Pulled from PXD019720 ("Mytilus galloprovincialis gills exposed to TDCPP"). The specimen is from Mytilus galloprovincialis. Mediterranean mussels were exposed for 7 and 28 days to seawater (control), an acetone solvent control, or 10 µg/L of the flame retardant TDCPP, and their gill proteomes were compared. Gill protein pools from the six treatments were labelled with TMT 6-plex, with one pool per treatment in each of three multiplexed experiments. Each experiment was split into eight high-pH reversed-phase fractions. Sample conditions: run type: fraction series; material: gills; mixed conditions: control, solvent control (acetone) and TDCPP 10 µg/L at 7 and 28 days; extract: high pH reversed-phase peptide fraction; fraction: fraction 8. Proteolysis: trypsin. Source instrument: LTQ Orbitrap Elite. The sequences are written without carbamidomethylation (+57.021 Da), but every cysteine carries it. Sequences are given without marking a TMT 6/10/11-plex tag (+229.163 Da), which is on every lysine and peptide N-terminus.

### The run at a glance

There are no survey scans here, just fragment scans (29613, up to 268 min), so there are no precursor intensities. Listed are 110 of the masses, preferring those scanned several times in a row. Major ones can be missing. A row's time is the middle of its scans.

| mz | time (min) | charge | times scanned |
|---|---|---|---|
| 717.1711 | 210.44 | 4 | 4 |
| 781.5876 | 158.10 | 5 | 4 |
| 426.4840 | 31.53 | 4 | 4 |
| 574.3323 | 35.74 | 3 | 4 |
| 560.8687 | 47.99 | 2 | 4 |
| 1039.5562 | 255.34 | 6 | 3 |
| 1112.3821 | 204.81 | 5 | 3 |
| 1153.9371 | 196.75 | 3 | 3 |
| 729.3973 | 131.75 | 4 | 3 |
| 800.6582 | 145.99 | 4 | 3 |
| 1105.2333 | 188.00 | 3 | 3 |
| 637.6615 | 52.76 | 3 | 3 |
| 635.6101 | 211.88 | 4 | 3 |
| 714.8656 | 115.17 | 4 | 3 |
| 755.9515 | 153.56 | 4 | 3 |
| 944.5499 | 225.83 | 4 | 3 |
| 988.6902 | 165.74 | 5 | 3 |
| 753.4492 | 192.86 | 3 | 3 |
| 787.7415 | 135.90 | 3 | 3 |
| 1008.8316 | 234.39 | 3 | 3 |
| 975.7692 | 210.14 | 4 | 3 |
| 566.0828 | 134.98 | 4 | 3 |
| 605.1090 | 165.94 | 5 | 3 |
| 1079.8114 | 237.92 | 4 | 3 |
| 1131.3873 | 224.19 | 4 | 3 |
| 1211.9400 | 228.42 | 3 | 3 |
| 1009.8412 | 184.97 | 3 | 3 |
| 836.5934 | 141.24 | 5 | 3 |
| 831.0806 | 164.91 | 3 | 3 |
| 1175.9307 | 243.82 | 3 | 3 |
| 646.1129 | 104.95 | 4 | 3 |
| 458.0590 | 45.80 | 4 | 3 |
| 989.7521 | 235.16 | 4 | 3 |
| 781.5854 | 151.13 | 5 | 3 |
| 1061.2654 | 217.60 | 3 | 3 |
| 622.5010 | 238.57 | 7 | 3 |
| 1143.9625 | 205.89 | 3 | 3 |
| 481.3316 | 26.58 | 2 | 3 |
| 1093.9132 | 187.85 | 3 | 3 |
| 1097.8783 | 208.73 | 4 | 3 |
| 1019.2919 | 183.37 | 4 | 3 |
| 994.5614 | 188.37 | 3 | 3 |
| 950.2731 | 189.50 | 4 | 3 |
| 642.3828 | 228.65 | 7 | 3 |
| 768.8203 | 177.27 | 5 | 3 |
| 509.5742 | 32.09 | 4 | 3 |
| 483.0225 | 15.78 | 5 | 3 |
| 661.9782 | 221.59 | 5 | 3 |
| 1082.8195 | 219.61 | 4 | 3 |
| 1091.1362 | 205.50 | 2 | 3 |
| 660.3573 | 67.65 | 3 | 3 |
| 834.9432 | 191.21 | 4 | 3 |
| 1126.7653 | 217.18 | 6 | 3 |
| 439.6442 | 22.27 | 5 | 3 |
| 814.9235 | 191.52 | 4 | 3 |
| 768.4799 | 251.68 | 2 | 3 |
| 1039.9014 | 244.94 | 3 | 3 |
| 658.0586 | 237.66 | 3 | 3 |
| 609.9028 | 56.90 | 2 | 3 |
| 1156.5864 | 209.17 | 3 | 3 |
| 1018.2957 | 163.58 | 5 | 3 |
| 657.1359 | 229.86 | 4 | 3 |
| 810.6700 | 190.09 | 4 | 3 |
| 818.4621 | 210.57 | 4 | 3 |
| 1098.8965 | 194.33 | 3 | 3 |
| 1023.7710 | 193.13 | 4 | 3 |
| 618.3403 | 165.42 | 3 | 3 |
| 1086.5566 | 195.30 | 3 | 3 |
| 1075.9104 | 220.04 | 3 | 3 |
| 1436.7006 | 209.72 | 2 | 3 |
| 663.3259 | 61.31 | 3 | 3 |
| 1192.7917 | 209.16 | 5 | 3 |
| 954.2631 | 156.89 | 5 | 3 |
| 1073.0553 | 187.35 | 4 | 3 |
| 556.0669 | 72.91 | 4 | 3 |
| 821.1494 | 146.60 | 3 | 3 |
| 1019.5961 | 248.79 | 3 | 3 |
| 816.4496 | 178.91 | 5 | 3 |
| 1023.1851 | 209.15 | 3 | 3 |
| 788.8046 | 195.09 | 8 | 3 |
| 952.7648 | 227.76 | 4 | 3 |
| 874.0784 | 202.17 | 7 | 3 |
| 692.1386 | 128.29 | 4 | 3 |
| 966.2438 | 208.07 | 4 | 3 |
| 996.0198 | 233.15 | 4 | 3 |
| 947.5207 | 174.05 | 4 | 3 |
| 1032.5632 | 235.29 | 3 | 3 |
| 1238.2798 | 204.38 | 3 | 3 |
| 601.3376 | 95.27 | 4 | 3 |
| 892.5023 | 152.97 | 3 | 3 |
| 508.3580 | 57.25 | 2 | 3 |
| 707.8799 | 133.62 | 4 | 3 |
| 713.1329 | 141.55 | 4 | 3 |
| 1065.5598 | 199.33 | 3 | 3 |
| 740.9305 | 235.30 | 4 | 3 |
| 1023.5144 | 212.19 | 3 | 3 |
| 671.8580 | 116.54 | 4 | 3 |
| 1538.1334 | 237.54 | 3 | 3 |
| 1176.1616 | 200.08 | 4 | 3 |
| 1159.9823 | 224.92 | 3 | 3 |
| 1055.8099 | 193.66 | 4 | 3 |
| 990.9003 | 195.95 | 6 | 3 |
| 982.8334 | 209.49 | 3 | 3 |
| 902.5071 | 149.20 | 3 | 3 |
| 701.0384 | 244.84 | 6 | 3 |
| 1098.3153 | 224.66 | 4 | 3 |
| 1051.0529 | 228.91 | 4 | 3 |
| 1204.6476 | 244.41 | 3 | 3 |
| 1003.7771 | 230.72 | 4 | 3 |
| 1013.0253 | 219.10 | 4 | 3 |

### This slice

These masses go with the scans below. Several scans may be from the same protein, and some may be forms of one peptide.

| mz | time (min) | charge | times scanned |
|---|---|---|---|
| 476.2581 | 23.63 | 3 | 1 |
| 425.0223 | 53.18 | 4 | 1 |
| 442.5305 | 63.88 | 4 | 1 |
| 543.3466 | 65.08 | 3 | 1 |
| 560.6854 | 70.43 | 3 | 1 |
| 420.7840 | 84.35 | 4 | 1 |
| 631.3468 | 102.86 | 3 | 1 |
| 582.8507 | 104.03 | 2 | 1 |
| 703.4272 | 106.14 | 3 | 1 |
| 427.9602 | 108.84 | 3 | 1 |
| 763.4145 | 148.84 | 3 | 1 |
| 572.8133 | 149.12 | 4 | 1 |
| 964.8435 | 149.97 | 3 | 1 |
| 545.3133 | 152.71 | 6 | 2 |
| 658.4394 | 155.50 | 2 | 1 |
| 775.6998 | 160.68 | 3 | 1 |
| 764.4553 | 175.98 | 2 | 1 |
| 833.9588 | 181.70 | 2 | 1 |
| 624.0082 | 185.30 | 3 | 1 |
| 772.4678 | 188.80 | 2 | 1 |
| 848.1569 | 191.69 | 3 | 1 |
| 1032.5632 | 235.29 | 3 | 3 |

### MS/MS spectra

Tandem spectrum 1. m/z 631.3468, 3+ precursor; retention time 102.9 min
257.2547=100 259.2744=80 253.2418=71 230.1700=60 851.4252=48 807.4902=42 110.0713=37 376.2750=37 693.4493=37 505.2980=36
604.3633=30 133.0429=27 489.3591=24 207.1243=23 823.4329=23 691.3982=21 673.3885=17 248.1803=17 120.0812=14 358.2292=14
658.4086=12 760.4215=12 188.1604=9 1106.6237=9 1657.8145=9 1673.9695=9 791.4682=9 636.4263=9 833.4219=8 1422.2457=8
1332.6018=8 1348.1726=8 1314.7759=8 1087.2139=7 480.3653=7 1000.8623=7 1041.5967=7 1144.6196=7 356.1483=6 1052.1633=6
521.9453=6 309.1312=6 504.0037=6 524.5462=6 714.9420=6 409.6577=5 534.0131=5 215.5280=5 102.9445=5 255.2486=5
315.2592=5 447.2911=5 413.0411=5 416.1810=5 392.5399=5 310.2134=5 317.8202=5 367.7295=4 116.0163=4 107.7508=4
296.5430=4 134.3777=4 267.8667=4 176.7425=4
Marked peaks: 376.2750 -> y1, 489.3591 -> y2, 636.4263 -> y3, 693.4493 -> y4, 807.4902 -> y5, 1041.5967 -> y7, 358.2292 -> b1, 505.2980 -> b2, 604.3633 -> b3, 691.3982 -> b4, 851.4252 -> b5, 673.3885 -> b4-H2O, 833.4219 -> b5-H2O, 823.4329 -> a5, 309.1312 -> internal-HNG, 110.0713 -> imm H, 120.0812 -> imm F, 133.0429 -> imm C(cam), 230.1700 -> intact tag
Matches:
  QFVSCPHNGFIK | 99%
Source protein: Uncharacterized protein (MGAL_10B059614, A0A8B6GGY4)

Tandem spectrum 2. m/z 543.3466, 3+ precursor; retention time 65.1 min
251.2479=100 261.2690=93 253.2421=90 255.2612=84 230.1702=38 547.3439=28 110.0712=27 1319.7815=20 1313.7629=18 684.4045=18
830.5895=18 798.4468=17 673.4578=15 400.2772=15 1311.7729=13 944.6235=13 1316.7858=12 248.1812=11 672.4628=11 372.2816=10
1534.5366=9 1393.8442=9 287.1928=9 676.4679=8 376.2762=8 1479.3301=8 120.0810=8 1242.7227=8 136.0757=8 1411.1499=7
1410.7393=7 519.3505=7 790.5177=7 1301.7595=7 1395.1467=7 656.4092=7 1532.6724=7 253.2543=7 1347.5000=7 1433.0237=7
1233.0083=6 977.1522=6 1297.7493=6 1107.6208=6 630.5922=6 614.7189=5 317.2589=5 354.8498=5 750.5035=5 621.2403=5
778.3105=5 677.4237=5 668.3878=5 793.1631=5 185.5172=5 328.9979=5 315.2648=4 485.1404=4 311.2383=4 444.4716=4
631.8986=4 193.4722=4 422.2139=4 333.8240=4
Marked peaks: 376.2762 -> y1, 830.5895 -> y3, 944.6235 -> y4, 287.1928 -> b1, 400.2772 -> b2, 547.3439 -> b3, 684.4045 -> b4, 798.4468 -> b5, 372.2816 -> a2, 519.3505 -> a3, 656.4092 -> a4, 110.0712 -> imm H, 120.0810 -> imm F, 230.1702 -> intact tag
Matches:
  GIFHNPKK | 99%
Source protein: Arginine kinase (MGAL_10B039074, A0A8B6G3L2)

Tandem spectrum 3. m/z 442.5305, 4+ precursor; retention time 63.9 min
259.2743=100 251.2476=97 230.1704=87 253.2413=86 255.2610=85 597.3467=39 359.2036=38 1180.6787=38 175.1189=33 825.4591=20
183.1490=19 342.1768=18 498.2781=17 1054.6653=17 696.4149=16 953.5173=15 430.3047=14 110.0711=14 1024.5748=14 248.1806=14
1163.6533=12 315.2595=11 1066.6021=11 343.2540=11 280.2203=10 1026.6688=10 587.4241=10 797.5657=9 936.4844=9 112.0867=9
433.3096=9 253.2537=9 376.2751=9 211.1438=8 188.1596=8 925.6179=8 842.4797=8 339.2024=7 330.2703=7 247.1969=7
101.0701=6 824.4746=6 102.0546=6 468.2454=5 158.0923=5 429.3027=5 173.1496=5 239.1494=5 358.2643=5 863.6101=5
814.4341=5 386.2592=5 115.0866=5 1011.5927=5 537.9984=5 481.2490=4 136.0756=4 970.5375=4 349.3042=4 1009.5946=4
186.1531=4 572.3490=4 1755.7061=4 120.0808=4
Marked peaks: 175.1189 -> y1, 359.2036 -> y3, 842.4797 -> y7, 970.5375 -> y8, 1180.6787 -> y10, 587.4241 -> b1, 797.5657 -> b3, 925.6179 -> b4, 1054.6653 -> b5, 158.0923 -> y1-NH3, 342.1768 -> y3-NH3, 498.2781 -> y4-NH3, 597.3467 -> y5-NH3, 696.4149 -> y6-NH3, 824.4746 -> y7-H2O, 825.4591 -> y7-NH3, 953.5173 -> y8-NH3, 1066.6021 -> y9-NH3, 1163.6533 -> y10-NH3, 1026.6688 -> a5, 339.2024 -> internal-PLQ, 468.2454 -> internal-PLQE, 101.0701 -> imm Q, 102.0546 -> imm E, 112.0867 -> imm R-NH3, 230.1704 -> intact tag
Matches:
  KPLQEVVRPSR | 99%
Source protein: Uncharacterized protein (MGAL_10B048345, A0A8B6EE40)

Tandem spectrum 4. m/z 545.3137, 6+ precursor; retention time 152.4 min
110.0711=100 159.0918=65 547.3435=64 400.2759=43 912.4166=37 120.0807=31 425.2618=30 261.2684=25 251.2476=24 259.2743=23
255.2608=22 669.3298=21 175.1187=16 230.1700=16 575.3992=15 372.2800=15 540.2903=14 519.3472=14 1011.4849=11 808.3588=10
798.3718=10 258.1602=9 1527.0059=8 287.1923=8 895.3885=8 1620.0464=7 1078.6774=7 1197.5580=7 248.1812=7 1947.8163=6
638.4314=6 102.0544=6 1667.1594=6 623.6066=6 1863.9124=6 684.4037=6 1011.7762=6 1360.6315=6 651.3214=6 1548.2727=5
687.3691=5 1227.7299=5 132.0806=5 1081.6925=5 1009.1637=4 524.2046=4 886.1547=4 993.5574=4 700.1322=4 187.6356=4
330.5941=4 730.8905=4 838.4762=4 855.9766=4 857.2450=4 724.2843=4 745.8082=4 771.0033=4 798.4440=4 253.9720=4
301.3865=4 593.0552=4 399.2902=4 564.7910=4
Against scan 2, this peptide measures about 1638.82 Da heavier. The peaks in common include that scan's b1, b2, b3, b4 and b5.
Marked peaks: 175.1187 -> y1, 425.2618 -> y3, 540.2903 -> y4, 669.3298 -> y5, 798.3718 -> y6, 912.4166 -> y7, 1011.4849 -> y8, 1197.5580 -> y9, 287.1923 -> b1, 400.2759 -> b2, 547.3435 -> b3, 684.4037 -> b4, 798.4440 -> b5, 651.3214 -> y5-H2O, 895.3885 -> y7-NH3, 372.2800 -> a2, 519.3472 -> a3, 102.0544 -> imm E, 110.0711 -> imm H, 120.0807 -> imm F, 159.0918 -> imm W, 230.1700 -> intact tag
Matches:
  GIFHNPKKTFLVWVNEEDHLR | 99%
Source protein: Arginine kinase (MGAL_10B039074, A0A8B6G3L2)

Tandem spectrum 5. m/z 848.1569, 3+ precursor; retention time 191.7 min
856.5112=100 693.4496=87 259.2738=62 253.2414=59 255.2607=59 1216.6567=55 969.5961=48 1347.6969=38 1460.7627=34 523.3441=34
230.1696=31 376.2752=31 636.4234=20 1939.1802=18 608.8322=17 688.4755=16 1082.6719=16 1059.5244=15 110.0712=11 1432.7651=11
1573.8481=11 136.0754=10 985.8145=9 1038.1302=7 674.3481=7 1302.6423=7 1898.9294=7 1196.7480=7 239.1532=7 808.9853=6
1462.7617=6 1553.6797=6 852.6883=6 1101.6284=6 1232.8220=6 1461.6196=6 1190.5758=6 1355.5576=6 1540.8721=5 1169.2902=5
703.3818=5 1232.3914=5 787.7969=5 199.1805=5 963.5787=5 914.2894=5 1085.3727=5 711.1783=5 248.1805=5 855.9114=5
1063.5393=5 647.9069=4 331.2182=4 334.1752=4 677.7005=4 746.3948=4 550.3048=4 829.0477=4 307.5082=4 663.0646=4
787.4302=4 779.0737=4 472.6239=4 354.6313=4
Marked peaks: 376.2752 -> y1, 523.3441 -> y2, 636.4234 -> y3, 693.4496 -> y4, 856.5112 -> y5, 969.5961 -> y6, 1082.6719 -> y7, 331.2182 -> b1, 688.4755 -> b2, 1101.6284 -> b6, 1216.6567 -> b7, 608.8322 -> b7(2+), 1347.6969 -> b8, 674.3481 -> b8(2+), 787.4302 -> b10(2+), 334.1752 -> internal-IYG, 136.0754 -> imm Y, 230.1696 -> intact tag
Matches:
  TKPSNDDMLIIYGLFK | 99%
Source protein: Diazepam-binding inhibitor (GABA receptor modulator, acyl-CoA-binding protein) (MGAL_10B017802, A0A8B6GG94)

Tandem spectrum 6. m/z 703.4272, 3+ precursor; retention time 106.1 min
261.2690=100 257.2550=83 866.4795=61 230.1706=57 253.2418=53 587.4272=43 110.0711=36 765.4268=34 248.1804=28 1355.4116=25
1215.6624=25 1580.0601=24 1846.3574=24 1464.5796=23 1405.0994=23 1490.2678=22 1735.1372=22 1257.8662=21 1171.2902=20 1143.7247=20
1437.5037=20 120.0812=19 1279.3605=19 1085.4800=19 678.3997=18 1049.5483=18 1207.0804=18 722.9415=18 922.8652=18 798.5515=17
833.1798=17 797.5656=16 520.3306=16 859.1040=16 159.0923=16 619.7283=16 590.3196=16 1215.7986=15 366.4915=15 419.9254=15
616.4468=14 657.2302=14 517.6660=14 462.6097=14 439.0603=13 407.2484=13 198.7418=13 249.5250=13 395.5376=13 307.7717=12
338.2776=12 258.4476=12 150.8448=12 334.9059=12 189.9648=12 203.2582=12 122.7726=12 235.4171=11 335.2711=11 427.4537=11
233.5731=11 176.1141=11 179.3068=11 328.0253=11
Marked peaks: 520.3306 -> y3, 678.3997 -> y5, 765.4268 -> y6, 866.4795 -> y7, 587.4272 -> b1, 797.5656 -> b3, 1143.7247 -> b6, 120.0812 -> imm F, 230.1706 -> intact tag
Matches:
  KPIQFAVTSGTSGK | 99%
Source protein: GH3 domain-containing protein (MGAL_10B005434, A0A8B6HM57)

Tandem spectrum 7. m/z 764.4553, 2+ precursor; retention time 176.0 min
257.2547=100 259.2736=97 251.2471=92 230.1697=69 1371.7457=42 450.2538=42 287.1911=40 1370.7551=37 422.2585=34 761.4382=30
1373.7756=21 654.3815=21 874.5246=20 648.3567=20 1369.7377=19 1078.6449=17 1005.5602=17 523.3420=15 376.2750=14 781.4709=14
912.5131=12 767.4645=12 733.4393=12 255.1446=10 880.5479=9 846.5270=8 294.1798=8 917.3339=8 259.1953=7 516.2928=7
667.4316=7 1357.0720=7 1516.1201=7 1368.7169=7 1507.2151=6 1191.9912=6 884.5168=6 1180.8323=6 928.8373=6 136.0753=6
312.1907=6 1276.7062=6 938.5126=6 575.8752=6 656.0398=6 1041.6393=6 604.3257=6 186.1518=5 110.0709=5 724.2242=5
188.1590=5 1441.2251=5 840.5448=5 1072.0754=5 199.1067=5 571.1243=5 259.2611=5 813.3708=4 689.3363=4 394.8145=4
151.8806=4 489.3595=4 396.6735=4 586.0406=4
Marked peaks: 376.2750 -> y1, 523.3420 -> y2, 654.3815 -> y3, 767.4645 -> y4, 880.5479 -> y5, 1078.6449 -> y7, 287.1911 -> b1, 450.2538 -> b2, 648.3567 -> b4, 761.4382 -> b5, 874.5246 -> b6, 1005.5602 -> b7, 259.1953 -> a1, 422.2585 -> a2, 733.4393 -> a5, 846.5270 -> a6, 294.1798 -> internal-PTL-H2O, 312.1907 -> internal-PTL, 136.0753 -> imm Y, 230.1697 -> intact tag
Matches:
  GYPTLLMFK | 99%
Source protein: Thioredoxin domain-containing protein 5 (MGAL_10B041593, A0A8B6BT38)

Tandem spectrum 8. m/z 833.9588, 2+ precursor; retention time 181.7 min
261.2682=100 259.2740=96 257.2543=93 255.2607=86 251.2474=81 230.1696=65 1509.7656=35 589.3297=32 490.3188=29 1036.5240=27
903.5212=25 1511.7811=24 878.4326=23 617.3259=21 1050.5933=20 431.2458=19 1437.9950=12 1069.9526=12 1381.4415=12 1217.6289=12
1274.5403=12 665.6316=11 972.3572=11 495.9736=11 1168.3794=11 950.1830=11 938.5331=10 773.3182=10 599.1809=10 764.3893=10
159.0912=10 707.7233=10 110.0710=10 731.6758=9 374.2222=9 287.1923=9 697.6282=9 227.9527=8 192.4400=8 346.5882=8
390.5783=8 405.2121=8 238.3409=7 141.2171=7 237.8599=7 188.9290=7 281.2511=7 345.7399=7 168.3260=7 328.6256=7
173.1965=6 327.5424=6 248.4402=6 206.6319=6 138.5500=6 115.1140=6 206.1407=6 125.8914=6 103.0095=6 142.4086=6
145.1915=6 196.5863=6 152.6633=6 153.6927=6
Marked peaks: 490.3188 -> y3, 903.5212 -> y7, 1050.5933 -> y8, 287.1923 -> b1, 374.2222 -> b2, 431.2458 -> b3, 617.3259 -> b4, 764.3893 -> b5, 878.4326 -> b7, 589.3297 -> a4, 159.0912 -> imm W, 230.1696 -> intact tag
Matches:
  GSGWFGGWLGGK | 90%
Source protein: Vacuolar protein sorting-associated protein 13A/C (MGAL_10B070249, A0A8B6GML2)

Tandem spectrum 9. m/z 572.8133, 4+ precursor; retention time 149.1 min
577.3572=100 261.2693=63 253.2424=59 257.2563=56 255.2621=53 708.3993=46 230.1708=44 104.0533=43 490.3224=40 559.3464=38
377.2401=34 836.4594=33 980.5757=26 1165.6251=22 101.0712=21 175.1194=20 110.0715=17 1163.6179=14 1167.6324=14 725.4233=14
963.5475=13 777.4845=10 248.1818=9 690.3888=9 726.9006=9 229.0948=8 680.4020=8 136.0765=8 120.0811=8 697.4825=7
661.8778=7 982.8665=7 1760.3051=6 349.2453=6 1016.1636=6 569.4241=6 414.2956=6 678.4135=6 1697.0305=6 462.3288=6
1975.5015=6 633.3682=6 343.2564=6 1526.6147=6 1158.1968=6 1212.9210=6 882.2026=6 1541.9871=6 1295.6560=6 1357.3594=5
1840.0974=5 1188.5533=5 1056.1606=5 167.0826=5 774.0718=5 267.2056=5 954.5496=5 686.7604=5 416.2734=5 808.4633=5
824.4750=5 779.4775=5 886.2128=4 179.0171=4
Marked peaks: 175.1194 -> y1, 980.5757 -> y6, 726.9006 -> y11(2+), 377.2401 -> b1, 490.3224 -> b2, 577.3572 -> b3, 708.3993 -> b4, 836.4594 -> b5, 678.4135 -> y3-NH3, 777.4845 -> y4-NH3, 963.5475 -> y6-NH3, 559.3464 -> b3-H2O, 690.3888 -> b4-H2O, 349.2453 -> a1, 462.3288 -> a2, 680.4020 -> a4, 808.4633 -> a5, 229.0948 -> internal-GGN, 101.0712 -> imm Q, 104.0533 -> imm M, 120.0811 -> imm F, 136.0765 -> imm Y, 230.1708 -> intact tag
Matches:
  FISMQMGGNLGEVYKR | 90%
Source protein: Arginine kinase (MGAL_10B039074, A0A8B6G3L2)

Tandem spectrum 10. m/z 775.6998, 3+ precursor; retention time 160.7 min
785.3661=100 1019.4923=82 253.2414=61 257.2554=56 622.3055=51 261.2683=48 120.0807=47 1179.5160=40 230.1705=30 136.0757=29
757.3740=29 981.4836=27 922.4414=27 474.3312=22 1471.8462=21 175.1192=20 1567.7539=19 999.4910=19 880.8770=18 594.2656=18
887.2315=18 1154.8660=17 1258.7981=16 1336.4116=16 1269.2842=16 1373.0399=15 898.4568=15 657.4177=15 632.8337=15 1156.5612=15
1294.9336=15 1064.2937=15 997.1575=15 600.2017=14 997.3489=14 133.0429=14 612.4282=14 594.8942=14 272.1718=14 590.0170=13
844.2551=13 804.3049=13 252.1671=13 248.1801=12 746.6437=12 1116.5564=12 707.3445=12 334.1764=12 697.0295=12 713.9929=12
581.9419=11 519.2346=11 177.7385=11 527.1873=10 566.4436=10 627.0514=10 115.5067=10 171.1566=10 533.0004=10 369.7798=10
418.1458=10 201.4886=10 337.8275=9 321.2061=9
Marked peaks: 175.1192 -> y1, 594.2656 -> y5, 707.3445 -> y6, 922.4414 -> y8, 1019.4923 -> y9, 1179.5160 -> y10, 622.3055 -> b4, 785.3661 -> b5, 898.4568 -> b6, 999.4910 -> b7, 519.2346 -> y4-H2O, 981.4836 -> b7-H2O, 757.3740 -> a5, 334.1764 -> internal-GYL, 120.0807 -> imm F, 133.0429 -> imm C(cam), 136.0757 -> imm Y, 230.1705 -> intact tag
Matches:
  DGYGYLTFCPTNLGTTCR | 99%
Source protein: Arginine kinase (MGAL_10B039074, A0A8B6G3L2)

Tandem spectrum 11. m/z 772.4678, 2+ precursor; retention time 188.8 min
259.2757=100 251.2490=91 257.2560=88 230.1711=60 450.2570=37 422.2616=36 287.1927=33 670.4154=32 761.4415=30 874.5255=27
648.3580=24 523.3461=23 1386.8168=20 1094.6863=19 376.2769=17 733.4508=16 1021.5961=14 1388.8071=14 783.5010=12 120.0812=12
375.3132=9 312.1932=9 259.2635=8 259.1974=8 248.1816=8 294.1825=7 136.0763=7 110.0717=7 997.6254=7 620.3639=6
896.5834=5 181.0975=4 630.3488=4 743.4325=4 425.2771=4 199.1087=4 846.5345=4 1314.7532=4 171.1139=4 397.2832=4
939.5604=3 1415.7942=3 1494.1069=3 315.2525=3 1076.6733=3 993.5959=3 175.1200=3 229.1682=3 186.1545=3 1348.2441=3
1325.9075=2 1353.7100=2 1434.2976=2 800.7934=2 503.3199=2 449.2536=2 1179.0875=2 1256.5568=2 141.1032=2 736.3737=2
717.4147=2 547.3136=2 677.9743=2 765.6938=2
Marked peaks: 376.2769 -> y1, 523.3461 -> y2, 670.4154 -> y3, 783.5010 -> y4, 896.5834 -> y5, 997.6254 -> y6, 1094.6863 -> y7, 287.1927 -> b1, 450.2570 -> b2, 547.3136 -> b3, 648.3580 -> b4, 761.4415 -> b5, 874.5255 -> b6, 1021.5961 -> b7, 1076.6733 -> y7-H2O, 630.3488 -> b4-H2O, 743.4325 -> b5-H2O, 259.1974 -> a1, 422.2616 -> a2, 620.3639 -> a4, 733.4508 -> a5, 846.5345 -> a6, 993.5959 -> a7, 171.1139 -> internal-PT-CO, 181.0975 -> internal-PT-H2O, 199.1087 -> internal-PT, 294.1825 -> internal-PTL-H2O, 312.1932 -> internal-PTL, 425.2771 -> internal-PTLL, 120.0812 -> imm F, 136.0763 -> imm Y, 230.1711 -> intact tag
Matches:
  GYPTLLFFK | 99%
Source protein: Thioredoxin domain-containing protein 5 (MGAL_10B041593, A0A8B6BT38)

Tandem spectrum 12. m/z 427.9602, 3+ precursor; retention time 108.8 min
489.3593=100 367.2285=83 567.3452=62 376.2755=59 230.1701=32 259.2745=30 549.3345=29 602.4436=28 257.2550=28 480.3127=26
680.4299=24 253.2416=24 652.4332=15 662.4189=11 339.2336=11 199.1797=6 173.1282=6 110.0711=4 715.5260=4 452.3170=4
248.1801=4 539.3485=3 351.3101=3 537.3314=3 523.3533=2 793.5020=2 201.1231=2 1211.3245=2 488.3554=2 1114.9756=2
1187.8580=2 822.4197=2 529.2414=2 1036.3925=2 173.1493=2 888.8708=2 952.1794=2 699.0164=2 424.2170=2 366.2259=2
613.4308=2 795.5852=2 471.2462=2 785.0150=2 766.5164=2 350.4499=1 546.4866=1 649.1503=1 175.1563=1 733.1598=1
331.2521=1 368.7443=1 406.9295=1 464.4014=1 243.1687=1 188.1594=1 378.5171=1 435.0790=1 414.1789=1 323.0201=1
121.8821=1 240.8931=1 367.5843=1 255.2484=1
Marked peaks: 376.2755 -> y1, 489.3593 -> y2, 602.4436 -> y3, 715.5260 -> y4, 367.2285 -> b1, 480.3127 -> b2, 567.3452 -> b3, 680.4299 -> b4, 549.3345 -> b3-H2O, 662.4189 -> b4-H2O, 339.2336 -> a1, 452.3170 -> a2, 539.3485 -> a3, 652.4332 -> a4, 173.1282 -> internal-LS-CO, 201.1231 -> internal-LS, 110.0711 -> imm H, 230.1701 -> intact tag
Matches:
  HLSILLK | 20%
  HLSIILK | 20%
  HLSLLLK | 20%
  HLSILIK | 20%
The I/L forms fit the peaks equally well.
Source protein: Uncharacterized protein (MGAL_10B075613, A0A8B6CC04), if the peptide is right

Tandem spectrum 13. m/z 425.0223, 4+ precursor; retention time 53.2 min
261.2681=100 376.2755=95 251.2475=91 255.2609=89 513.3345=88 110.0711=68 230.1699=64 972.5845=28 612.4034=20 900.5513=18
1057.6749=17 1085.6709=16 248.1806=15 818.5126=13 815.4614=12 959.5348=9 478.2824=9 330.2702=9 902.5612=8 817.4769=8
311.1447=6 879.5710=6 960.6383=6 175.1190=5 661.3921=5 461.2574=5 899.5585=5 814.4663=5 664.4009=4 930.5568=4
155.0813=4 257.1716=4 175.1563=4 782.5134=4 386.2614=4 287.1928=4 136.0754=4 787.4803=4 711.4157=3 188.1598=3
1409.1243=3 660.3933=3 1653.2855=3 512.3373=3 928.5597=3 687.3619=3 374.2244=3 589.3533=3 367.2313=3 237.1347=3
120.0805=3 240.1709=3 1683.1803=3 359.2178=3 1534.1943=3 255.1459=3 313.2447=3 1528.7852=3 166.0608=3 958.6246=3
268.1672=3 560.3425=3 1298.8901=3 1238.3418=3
Marked peaks: 376.2755 -> y1, 513.3345 -> y2, 257.1716 -> y2(2+), 612.4034 -> y3, 782.5134 -> y5, 879.5710 -> y6, 287.1928 -> b1, 374.2244 -> b2, 461.2574 -> b3, 818.5126 -> b4, 972.5845 -> b6, 1085.6709 -> b7, 478.2824 -> b6-NH3(2+), 1057.6749 -> a7, 268.1672 -> internal-PGI, 367.2313 -> internal-PGIV, 512.3373 -> internal-KPG, 110.0711 -> imm H, 230.1699 -> intact tag
Matches:
  GSSKPGIVHK | 99%
Source protein: Formyltetrahydrofolate dehydrogenase (MGAL_10B092201A, A0A8B6EX80)

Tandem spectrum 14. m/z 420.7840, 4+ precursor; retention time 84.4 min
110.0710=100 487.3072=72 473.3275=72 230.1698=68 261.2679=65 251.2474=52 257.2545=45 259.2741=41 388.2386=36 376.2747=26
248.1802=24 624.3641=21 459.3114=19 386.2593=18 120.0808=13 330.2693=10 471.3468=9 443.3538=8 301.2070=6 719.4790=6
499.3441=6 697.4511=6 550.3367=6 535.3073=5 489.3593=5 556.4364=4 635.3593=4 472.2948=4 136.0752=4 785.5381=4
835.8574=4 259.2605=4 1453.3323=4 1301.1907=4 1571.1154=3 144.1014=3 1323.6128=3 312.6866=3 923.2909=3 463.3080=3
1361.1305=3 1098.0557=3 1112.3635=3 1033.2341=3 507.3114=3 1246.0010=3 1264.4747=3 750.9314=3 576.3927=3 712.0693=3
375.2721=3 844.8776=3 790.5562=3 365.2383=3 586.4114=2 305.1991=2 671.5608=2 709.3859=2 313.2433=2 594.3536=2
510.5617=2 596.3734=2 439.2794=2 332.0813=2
Marked peaks: 376.2747 -> y1, 473.3275 -> y2, 586.4114 -> y3, 301.2070 -> b1, 388.2386 -> b2, 487.3072 -> b3, 624.3641 -> b4, 312.6866 -> b4(2+), 459.3114 -> a3, 596.3734 -> a4, 443.3538 -> internal-IK-CO, 471.3468 -> internal-IK, 110.0710 -> imm H, 230.1698 -> intact tag
Matches:
  ASVHIKIPK | 99%
Source protein: Arginine kinase (MGAL_10B039074, A0A8B6G3L2)

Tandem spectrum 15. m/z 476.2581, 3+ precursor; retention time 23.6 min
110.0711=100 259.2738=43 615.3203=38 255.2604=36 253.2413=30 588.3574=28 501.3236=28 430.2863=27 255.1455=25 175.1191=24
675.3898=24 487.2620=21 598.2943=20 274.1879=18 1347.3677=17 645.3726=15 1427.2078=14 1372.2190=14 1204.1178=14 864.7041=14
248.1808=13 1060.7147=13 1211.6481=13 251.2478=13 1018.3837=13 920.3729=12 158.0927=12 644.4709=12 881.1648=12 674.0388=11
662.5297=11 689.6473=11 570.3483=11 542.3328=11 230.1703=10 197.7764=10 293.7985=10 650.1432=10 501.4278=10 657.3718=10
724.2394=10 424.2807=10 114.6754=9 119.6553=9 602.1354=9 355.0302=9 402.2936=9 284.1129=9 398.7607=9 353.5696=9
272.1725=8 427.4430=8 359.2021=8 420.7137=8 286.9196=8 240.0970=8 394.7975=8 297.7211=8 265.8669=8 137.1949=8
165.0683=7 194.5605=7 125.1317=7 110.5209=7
Marked peaks: 175.1191 -> y1, 272.1725 -> y2, 359.2021 -> y3, 487.2620 -> y4, 615.3203 -> y5, 430.2863 -> b2, 501.3236 -> b3, 588.3574 -> b4, 675.3898 -> b5, 158.0927 -> y1-NH3, 255.1455 -> y2-NH3, 598.2943 -> y5-NH3, 570.3483 -> b4-H2O, 657.3718 -> b5-H2O, 402.2936 -> a2, 110.0711 -> imm H, 230.1703 -> intact tag
Matches:
  SLASSHQQSPR | 99%
Source protein: PDZ domain-containing protein (MGAL_10B052618, A0A8B6D8P5)

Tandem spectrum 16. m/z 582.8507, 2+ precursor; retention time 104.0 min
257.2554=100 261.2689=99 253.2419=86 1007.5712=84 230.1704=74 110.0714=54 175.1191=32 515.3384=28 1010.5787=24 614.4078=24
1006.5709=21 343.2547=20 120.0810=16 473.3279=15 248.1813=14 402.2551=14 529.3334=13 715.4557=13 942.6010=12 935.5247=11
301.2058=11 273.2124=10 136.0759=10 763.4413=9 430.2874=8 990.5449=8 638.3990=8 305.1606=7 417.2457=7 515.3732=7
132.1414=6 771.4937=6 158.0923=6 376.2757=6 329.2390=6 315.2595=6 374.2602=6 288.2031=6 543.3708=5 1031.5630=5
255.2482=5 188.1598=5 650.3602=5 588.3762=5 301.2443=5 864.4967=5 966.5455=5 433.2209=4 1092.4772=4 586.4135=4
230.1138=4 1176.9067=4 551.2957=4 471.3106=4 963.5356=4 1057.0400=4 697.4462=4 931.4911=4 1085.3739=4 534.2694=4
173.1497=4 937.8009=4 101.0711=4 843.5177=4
Marked peaks: 175.1191 -> y1, 551.2957 -> y4, 650.3602 -> y5, 763.4413 -> y6, 864.4967 -> y7, 301.2058 -> b1, 402.2551 -> b2, 515.3384 -> b3, 614.4078 -> b4, 715.4557 -> b5, 843.5177 -> b6, 158.0923 -> y1-NH3, 305.1606 -> y2-NH3, 433.2209 -> y3-NH3, 534.2694 -> y4-NH3, 697.4462 -> b5-H2O, 273.2124 -> a1, 374.2602 -> a2, 586.4135 -> a4, 101.0711 -> imm Q, 120.0810 -> imm F, 230.1704 -> intact tag
Matches:
  ATLVTQFR | 99%
Source protein: Receptor ligand binding region domain-containing protein (MGAL_10B090622, A0A8B6HC44)

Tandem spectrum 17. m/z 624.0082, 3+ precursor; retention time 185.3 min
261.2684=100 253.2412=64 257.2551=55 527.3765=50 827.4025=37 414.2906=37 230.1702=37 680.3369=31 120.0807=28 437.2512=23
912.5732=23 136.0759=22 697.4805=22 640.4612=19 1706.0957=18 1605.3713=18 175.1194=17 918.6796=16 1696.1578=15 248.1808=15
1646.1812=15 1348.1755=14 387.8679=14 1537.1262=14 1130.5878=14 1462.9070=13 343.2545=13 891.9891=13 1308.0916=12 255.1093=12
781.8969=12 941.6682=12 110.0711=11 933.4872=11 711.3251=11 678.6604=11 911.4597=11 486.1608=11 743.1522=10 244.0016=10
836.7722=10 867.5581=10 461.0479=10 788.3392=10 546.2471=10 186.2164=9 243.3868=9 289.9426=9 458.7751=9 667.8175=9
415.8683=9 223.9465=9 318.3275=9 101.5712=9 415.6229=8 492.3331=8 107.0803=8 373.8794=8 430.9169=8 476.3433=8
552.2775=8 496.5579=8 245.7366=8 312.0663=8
Marked peaks: 175.1194 -> y1, 437.2512 -> y3, 552.2775 -> y4, 680.3369 -> y6, 827.4025 -> y7, 343.2545 -> b1, 414.2906 -> b2, 527.3765 -> b3, 640.4612 -> b4, 697.4805 -> b5, 912.5732 -> b7, 120.0807 -> imm F, 136.0759 -> imm Y, 230.1702 -> intact tag
Matches:
  IAIIGQSMFGADVYR | 99%
Source protein: Formyltetrahydrofolate dehydrogenase (MGAL_10B092201A, A0A8B6EX80)

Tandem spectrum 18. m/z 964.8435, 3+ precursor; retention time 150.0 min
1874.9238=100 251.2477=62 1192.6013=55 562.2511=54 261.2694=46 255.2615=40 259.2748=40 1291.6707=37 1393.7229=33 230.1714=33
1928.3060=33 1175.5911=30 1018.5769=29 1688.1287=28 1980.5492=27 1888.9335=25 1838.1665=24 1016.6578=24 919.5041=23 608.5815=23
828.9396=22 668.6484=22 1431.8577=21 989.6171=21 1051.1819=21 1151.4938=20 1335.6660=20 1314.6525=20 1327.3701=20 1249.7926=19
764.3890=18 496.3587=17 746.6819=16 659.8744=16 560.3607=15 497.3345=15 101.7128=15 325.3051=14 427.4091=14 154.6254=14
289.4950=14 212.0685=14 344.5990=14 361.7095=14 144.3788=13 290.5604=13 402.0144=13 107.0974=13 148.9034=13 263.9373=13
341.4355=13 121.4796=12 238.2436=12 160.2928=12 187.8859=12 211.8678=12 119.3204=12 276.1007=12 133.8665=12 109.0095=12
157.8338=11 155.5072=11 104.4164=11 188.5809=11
Marked peaks: 1192.6013 -> y11, 1291.6707 -> y12, 1874.9238 -> y18, 562.2511 -> b3, 919.5041 -> b4, 1018.5769 -> b5, 1175.5911 -> y11-NH3, 230.1714 -> intact tag
Matches:
  GCDKVPGAWATVNGQNVTLFGSR | 60%
Source protein: Formyltetrahydrofolate dehydrogenase (MGAL_10B092201A, A0A8B6EX80), if the peptide is right

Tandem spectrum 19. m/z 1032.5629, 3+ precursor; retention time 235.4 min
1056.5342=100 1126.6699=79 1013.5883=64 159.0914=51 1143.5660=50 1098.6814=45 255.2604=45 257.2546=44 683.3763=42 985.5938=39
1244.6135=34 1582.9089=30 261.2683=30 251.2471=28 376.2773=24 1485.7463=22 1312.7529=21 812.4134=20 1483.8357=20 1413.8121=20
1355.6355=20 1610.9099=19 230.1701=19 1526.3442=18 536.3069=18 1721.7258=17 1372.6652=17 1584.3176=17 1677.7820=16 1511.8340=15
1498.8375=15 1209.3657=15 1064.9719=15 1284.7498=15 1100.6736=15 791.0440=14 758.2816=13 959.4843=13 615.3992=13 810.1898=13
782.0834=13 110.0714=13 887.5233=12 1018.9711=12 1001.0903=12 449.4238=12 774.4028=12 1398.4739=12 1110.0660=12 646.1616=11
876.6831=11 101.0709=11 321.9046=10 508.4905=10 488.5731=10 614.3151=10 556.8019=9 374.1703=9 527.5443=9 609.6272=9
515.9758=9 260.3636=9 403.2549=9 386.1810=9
Marked peaks: 376.2773 -> y1, 536.3069 -> y2, 683.3763 -> y3, 812.4134 -> y4, 959.4843 -> y5, 1056.5342 -> y6, 1143.5660 -> y7, 1244.6135 -> y8, 1372.6652 -> y9, 1485.7463 -> y10, 1013.5883 -> b8, 1126.6699 -> b9, 1312.7529 -> b10, 1511.8340 -> b12, 1610.9099 -> b13, 1355.6355 -> y9-NH3, 985.5938 -> a8, 1098.6814 -> a9, 1284.7498 -> a10, 374.1703 -> internal-PFE, 386.1810 -> internal-WQA, 101.0709 -> imm Q, 159.0914 -> imm W, 230.1701 -> intact tag
Matches:
  GRDVVSAVIWQAVLQTSPFEFCK | 99%
Source protein: Uncharacterized protein (MGAL_10B077028, A0A8B6EEE8)

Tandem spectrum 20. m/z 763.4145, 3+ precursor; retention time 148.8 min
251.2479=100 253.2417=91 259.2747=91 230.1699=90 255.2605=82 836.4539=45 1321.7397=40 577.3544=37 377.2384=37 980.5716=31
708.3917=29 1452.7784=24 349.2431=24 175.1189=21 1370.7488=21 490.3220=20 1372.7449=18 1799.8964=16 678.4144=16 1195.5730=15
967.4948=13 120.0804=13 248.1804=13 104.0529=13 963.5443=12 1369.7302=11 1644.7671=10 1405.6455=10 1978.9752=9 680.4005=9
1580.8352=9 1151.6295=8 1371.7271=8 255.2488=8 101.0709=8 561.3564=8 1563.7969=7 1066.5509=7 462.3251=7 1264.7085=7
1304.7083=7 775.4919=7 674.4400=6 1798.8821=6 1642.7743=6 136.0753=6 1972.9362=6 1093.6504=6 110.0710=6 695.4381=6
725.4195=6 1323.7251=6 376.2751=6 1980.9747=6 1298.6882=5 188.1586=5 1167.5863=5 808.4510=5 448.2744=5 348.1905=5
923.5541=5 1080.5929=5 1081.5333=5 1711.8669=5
The same neutral mass as scan 9, at another charge and at about the same time. The peaks in common include that scan's b1, b2, b3, b4, b5, y1 and y6.
Marked peaks: 175.1189 -> y1, 695.4381 -> y3, 923.5541 -> y5, 980.5716 -> y6, 1093.6504 -> y7, 1264.7085 -> y9, 1321.7397 -> y10, 1452.7784 -> y11, 1580.8352 -> y12, 1711.8669 -> y13, 1798.8821 -> y14, 377.2384 -> b1, 490.3220 -> b2, 577.3544 -> b3, 708.3917 -> b4, 836.4539 -> b5, 967.4948 -> b6, 1081.5333 -> b8, 1195.5730 -> b9, 678.4144 -> y3-NH3, 963.5443 -> y6-NH3, 1304.7083 -> y10-NH3, 1563.7969 -> y12-NH3, 349.2431 -> a1, 462.3251 -> a2, 680.4005 -> a4, 808.4510 -> a5, 1167.5863 -> a9, 101.0709 -> imm Q, 104.0529 -> imm M, 120.0804 -> imm F, 136.0753 -> imm Y, 230.1699 -> intact tag
Matches:
  FISMQMGGNLGEVYKR | 99%
Source protein: Arginine kinase (MGAL_10B039074, A0A8B6G3L2)

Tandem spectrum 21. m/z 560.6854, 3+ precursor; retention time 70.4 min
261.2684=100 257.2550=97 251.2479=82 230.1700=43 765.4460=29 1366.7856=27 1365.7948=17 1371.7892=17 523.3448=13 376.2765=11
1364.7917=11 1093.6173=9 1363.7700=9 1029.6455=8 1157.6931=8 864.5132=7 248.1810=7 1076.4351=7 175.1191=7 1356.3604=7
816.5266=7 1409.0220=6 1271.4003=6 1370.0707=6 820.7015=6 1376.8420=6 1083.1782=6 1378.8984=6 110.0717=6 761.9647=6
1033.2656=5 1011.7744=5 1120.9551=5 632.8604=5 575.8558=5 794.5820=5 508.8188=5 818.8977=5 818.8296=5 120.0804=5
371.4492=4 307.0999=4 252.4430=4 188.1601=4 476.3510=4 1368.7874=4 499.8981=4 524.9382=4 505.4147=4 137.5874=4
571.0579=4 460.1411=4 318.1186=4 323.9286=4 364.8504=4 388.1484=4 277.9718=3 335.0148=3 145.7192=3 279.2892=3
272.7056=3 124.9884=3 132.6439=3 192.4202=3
Marked peaks: 376.2765 -> y1, 523.3448 -> y2, 765.4460 -> y5, 864.5132 -> y6, 1093.6173 -> y8, 816.5266 -> b3, 1029.6455 -> b6, 1157.6931 -> b7, 120.0804 -> imm F, 230.1700 -> intact tag
Matches:
  KQTVGGQFK | 90%
Source protein: Uncharacterized protein (MGAL_10B086313, A0A8B6H7L9)

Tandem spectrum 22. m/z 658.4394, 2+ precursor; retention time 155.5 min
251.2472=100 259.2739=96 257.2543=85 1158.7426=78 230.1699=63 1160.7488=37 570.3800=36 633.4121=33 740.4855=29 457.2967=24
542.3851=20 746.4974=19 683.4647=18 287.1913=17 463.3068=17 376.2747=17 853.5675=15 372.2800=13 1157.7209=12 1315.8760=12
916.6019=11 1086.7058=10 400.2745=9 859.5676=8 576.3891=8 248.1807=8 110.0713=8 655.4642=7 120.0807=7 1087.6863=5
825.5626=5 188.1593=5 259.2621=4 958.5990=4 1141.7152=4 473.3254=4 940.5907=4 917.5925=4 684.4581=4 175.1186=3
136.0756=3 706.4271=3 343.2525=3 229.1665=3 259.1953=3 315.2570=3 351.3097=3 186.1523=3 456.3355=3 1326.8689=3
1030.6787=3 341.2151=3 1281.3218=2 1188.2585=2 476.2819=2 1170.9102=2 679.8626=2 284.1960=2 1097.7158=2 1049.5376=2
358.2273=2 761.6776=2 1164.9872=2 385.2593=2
Marked peaks: 376.2747 -> y1, 463.3068 -> y2, 576.3891 -> y3, 633.4121 -> y4, 746.4974 -> y5, 916.6019 -> y7, 287.1913 -> b1, 400.2745 -> b2, 457.2967 -> b3, 570.3800 -> b4, 683.4647 -> b5, 740.4855 -> b6, 853.5675 -> b7, 259.1953 -> a1, 372.2800 -> a2, 542.3851 -> a4, 655.4642 -> a5, 1315.8760 -> parent, 284.1960 -> internal-LGL, 341.2151 -> internal-GLLG, 230.1699 -> intact tag
Matches:
  GLGLLGLSK | 99%
Source protein: Uncharacterized protein (MGAL_10B048345, A0A8B6EE40)

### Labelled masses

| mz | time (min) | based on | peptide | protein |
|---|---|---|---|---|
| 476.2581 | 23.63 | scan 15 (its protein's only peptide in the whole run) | SLASSHQQSPR | PDZ domain-containing protein (A0A8B6D8P5) (rests on one peptide) |
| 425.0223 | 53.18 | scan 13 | GSSKPGIVHK | Formyltetrahydrofolate dehydrogenase (A0A8B6EX80) |
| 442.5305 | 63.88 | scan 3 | KPLQEVVRPSR | Uncharacterized protein (A0A8B6EE40) |
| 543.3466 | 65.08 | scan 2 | GIFHNPKK | Arginine kinase (A0A8B6G3L2) |
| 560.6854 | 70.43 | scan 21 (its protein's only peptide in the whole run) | KQTVGGQFK | Uncharacterized protein (A0A8B6H7L9) (rests on one peptide) |
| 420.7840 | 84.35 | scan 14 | ASVHIKIPK | Arginine kinase (A0A8B6G3L2) |
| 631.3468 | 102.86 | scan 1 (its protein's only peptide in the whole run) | QFVSCPHNGFIK | Uncharacterized protein (A0A8B6GGY4) (rests on one peptide) |
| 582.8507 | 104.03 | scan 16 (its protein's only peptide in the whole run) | ATLVTQFR | Receptor ligand binding region domain-containing protein (A0A8B6HC44) (rests on one peptide) |
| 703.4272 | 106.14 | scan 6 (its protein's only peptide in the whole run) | KPIQFAVTSGTSGK | GH3 domain-containing protein (A0A8B6HM57) (rests on one peptide) |
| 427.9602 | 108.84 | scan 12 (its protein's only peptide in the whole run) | HLSILLK (only a guess) | Uncharacterized protein (A0A8B6CC04), if the peptide is right (rests on one peptide) |
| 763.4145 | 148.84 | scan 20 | FISMQMGGNLGEVYKR | Arginine kinase (A0A8B6G3L2) |
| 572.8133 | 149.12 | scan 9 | FISMQMGGNLGEVYKR | Arginine kinase (A0A8B6G3L2) |
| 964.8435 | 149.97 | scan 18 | GCDKVPGAWATVNGQNVTLFGSR (uncertain) | Formyltetrahydrofolate dehydrogenase (A0A8B6EX80), if the peptide is right |
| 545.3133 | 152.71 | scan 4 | GIFHNPKKTFLVWVNEEDHLR | Arginine kinase (A0A8B6G3L2) |
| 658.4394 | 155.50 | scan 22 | GLGLLGLSK | Uncharacterized protein (A0A8B6EE40) |
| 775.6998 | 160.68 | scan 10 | DGYGYLTFCPTNLGTTCR | Arginine kinase (A0A8B6G3L2) |
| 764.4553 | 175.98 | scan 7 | GYPTLLMFK | Thioredoxin domain-containing protein 5 (A0A8B6BT38) |
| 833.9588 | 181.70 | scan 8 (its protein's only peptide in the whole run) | GSGWFGGWLGGK | Vacuolar protein sorting-associated protein 13A/C (A0A8B6GML2) (rests on one peptide) |
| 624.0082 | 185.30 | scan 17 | IAIIGQSMFGADVYR | Formyltetrahydrofolate dehydrogenase (A0A8B6EX80) |
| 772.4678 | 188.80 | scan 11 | GYPTLLFFK | Thioredoxin domain-containing protein 5 (A0A8B6BT38) |
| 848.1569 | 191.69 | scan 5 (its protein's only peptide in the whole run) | TKPSNDDMLIIYGLFK | Diazepam-binding inhibitor (GABA receptor modulator, acyl-CoA-binding protein) (A0A8B6GG94) (rests on one peptide) |
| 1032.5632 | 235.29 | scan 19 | GRDVVSAVIWQAVLQTSPFEFCK | Uncharacterized protein (A0A8B6EEE8) |

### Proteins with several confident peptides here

- Scans 2, 4, 9, 10, 14 and 20: 5 peptides of Arginine kinase (MGAL_10B039074, A0A8B6G3L2). These scans cover residues 225-261 and 279-305 of its 366 residues.
- Scans 3 and 22: 2 peptides of Uncharacterized protein (MGAL_10B048345, A0A8B6EE40). These scans cover residues 525-535 and 711-719 of its 1121 residues.
- Scans 7 and 11: 2 peptides of Thioredoxin domain-containing protein 5 (MGAL_10B041593, A0A8B6BT38). These scans cover residues 221-229 and 475-483 of its 517 residues.
- Scans 13 and 17: 2 peptides of Formyltetrahydrofolate dehydrogenase (MGAL_10B092201A, A0A8B6EX80). These scans cover residues 23-37 and 285-294 of its 845 residues. Scan 18 may belong here too.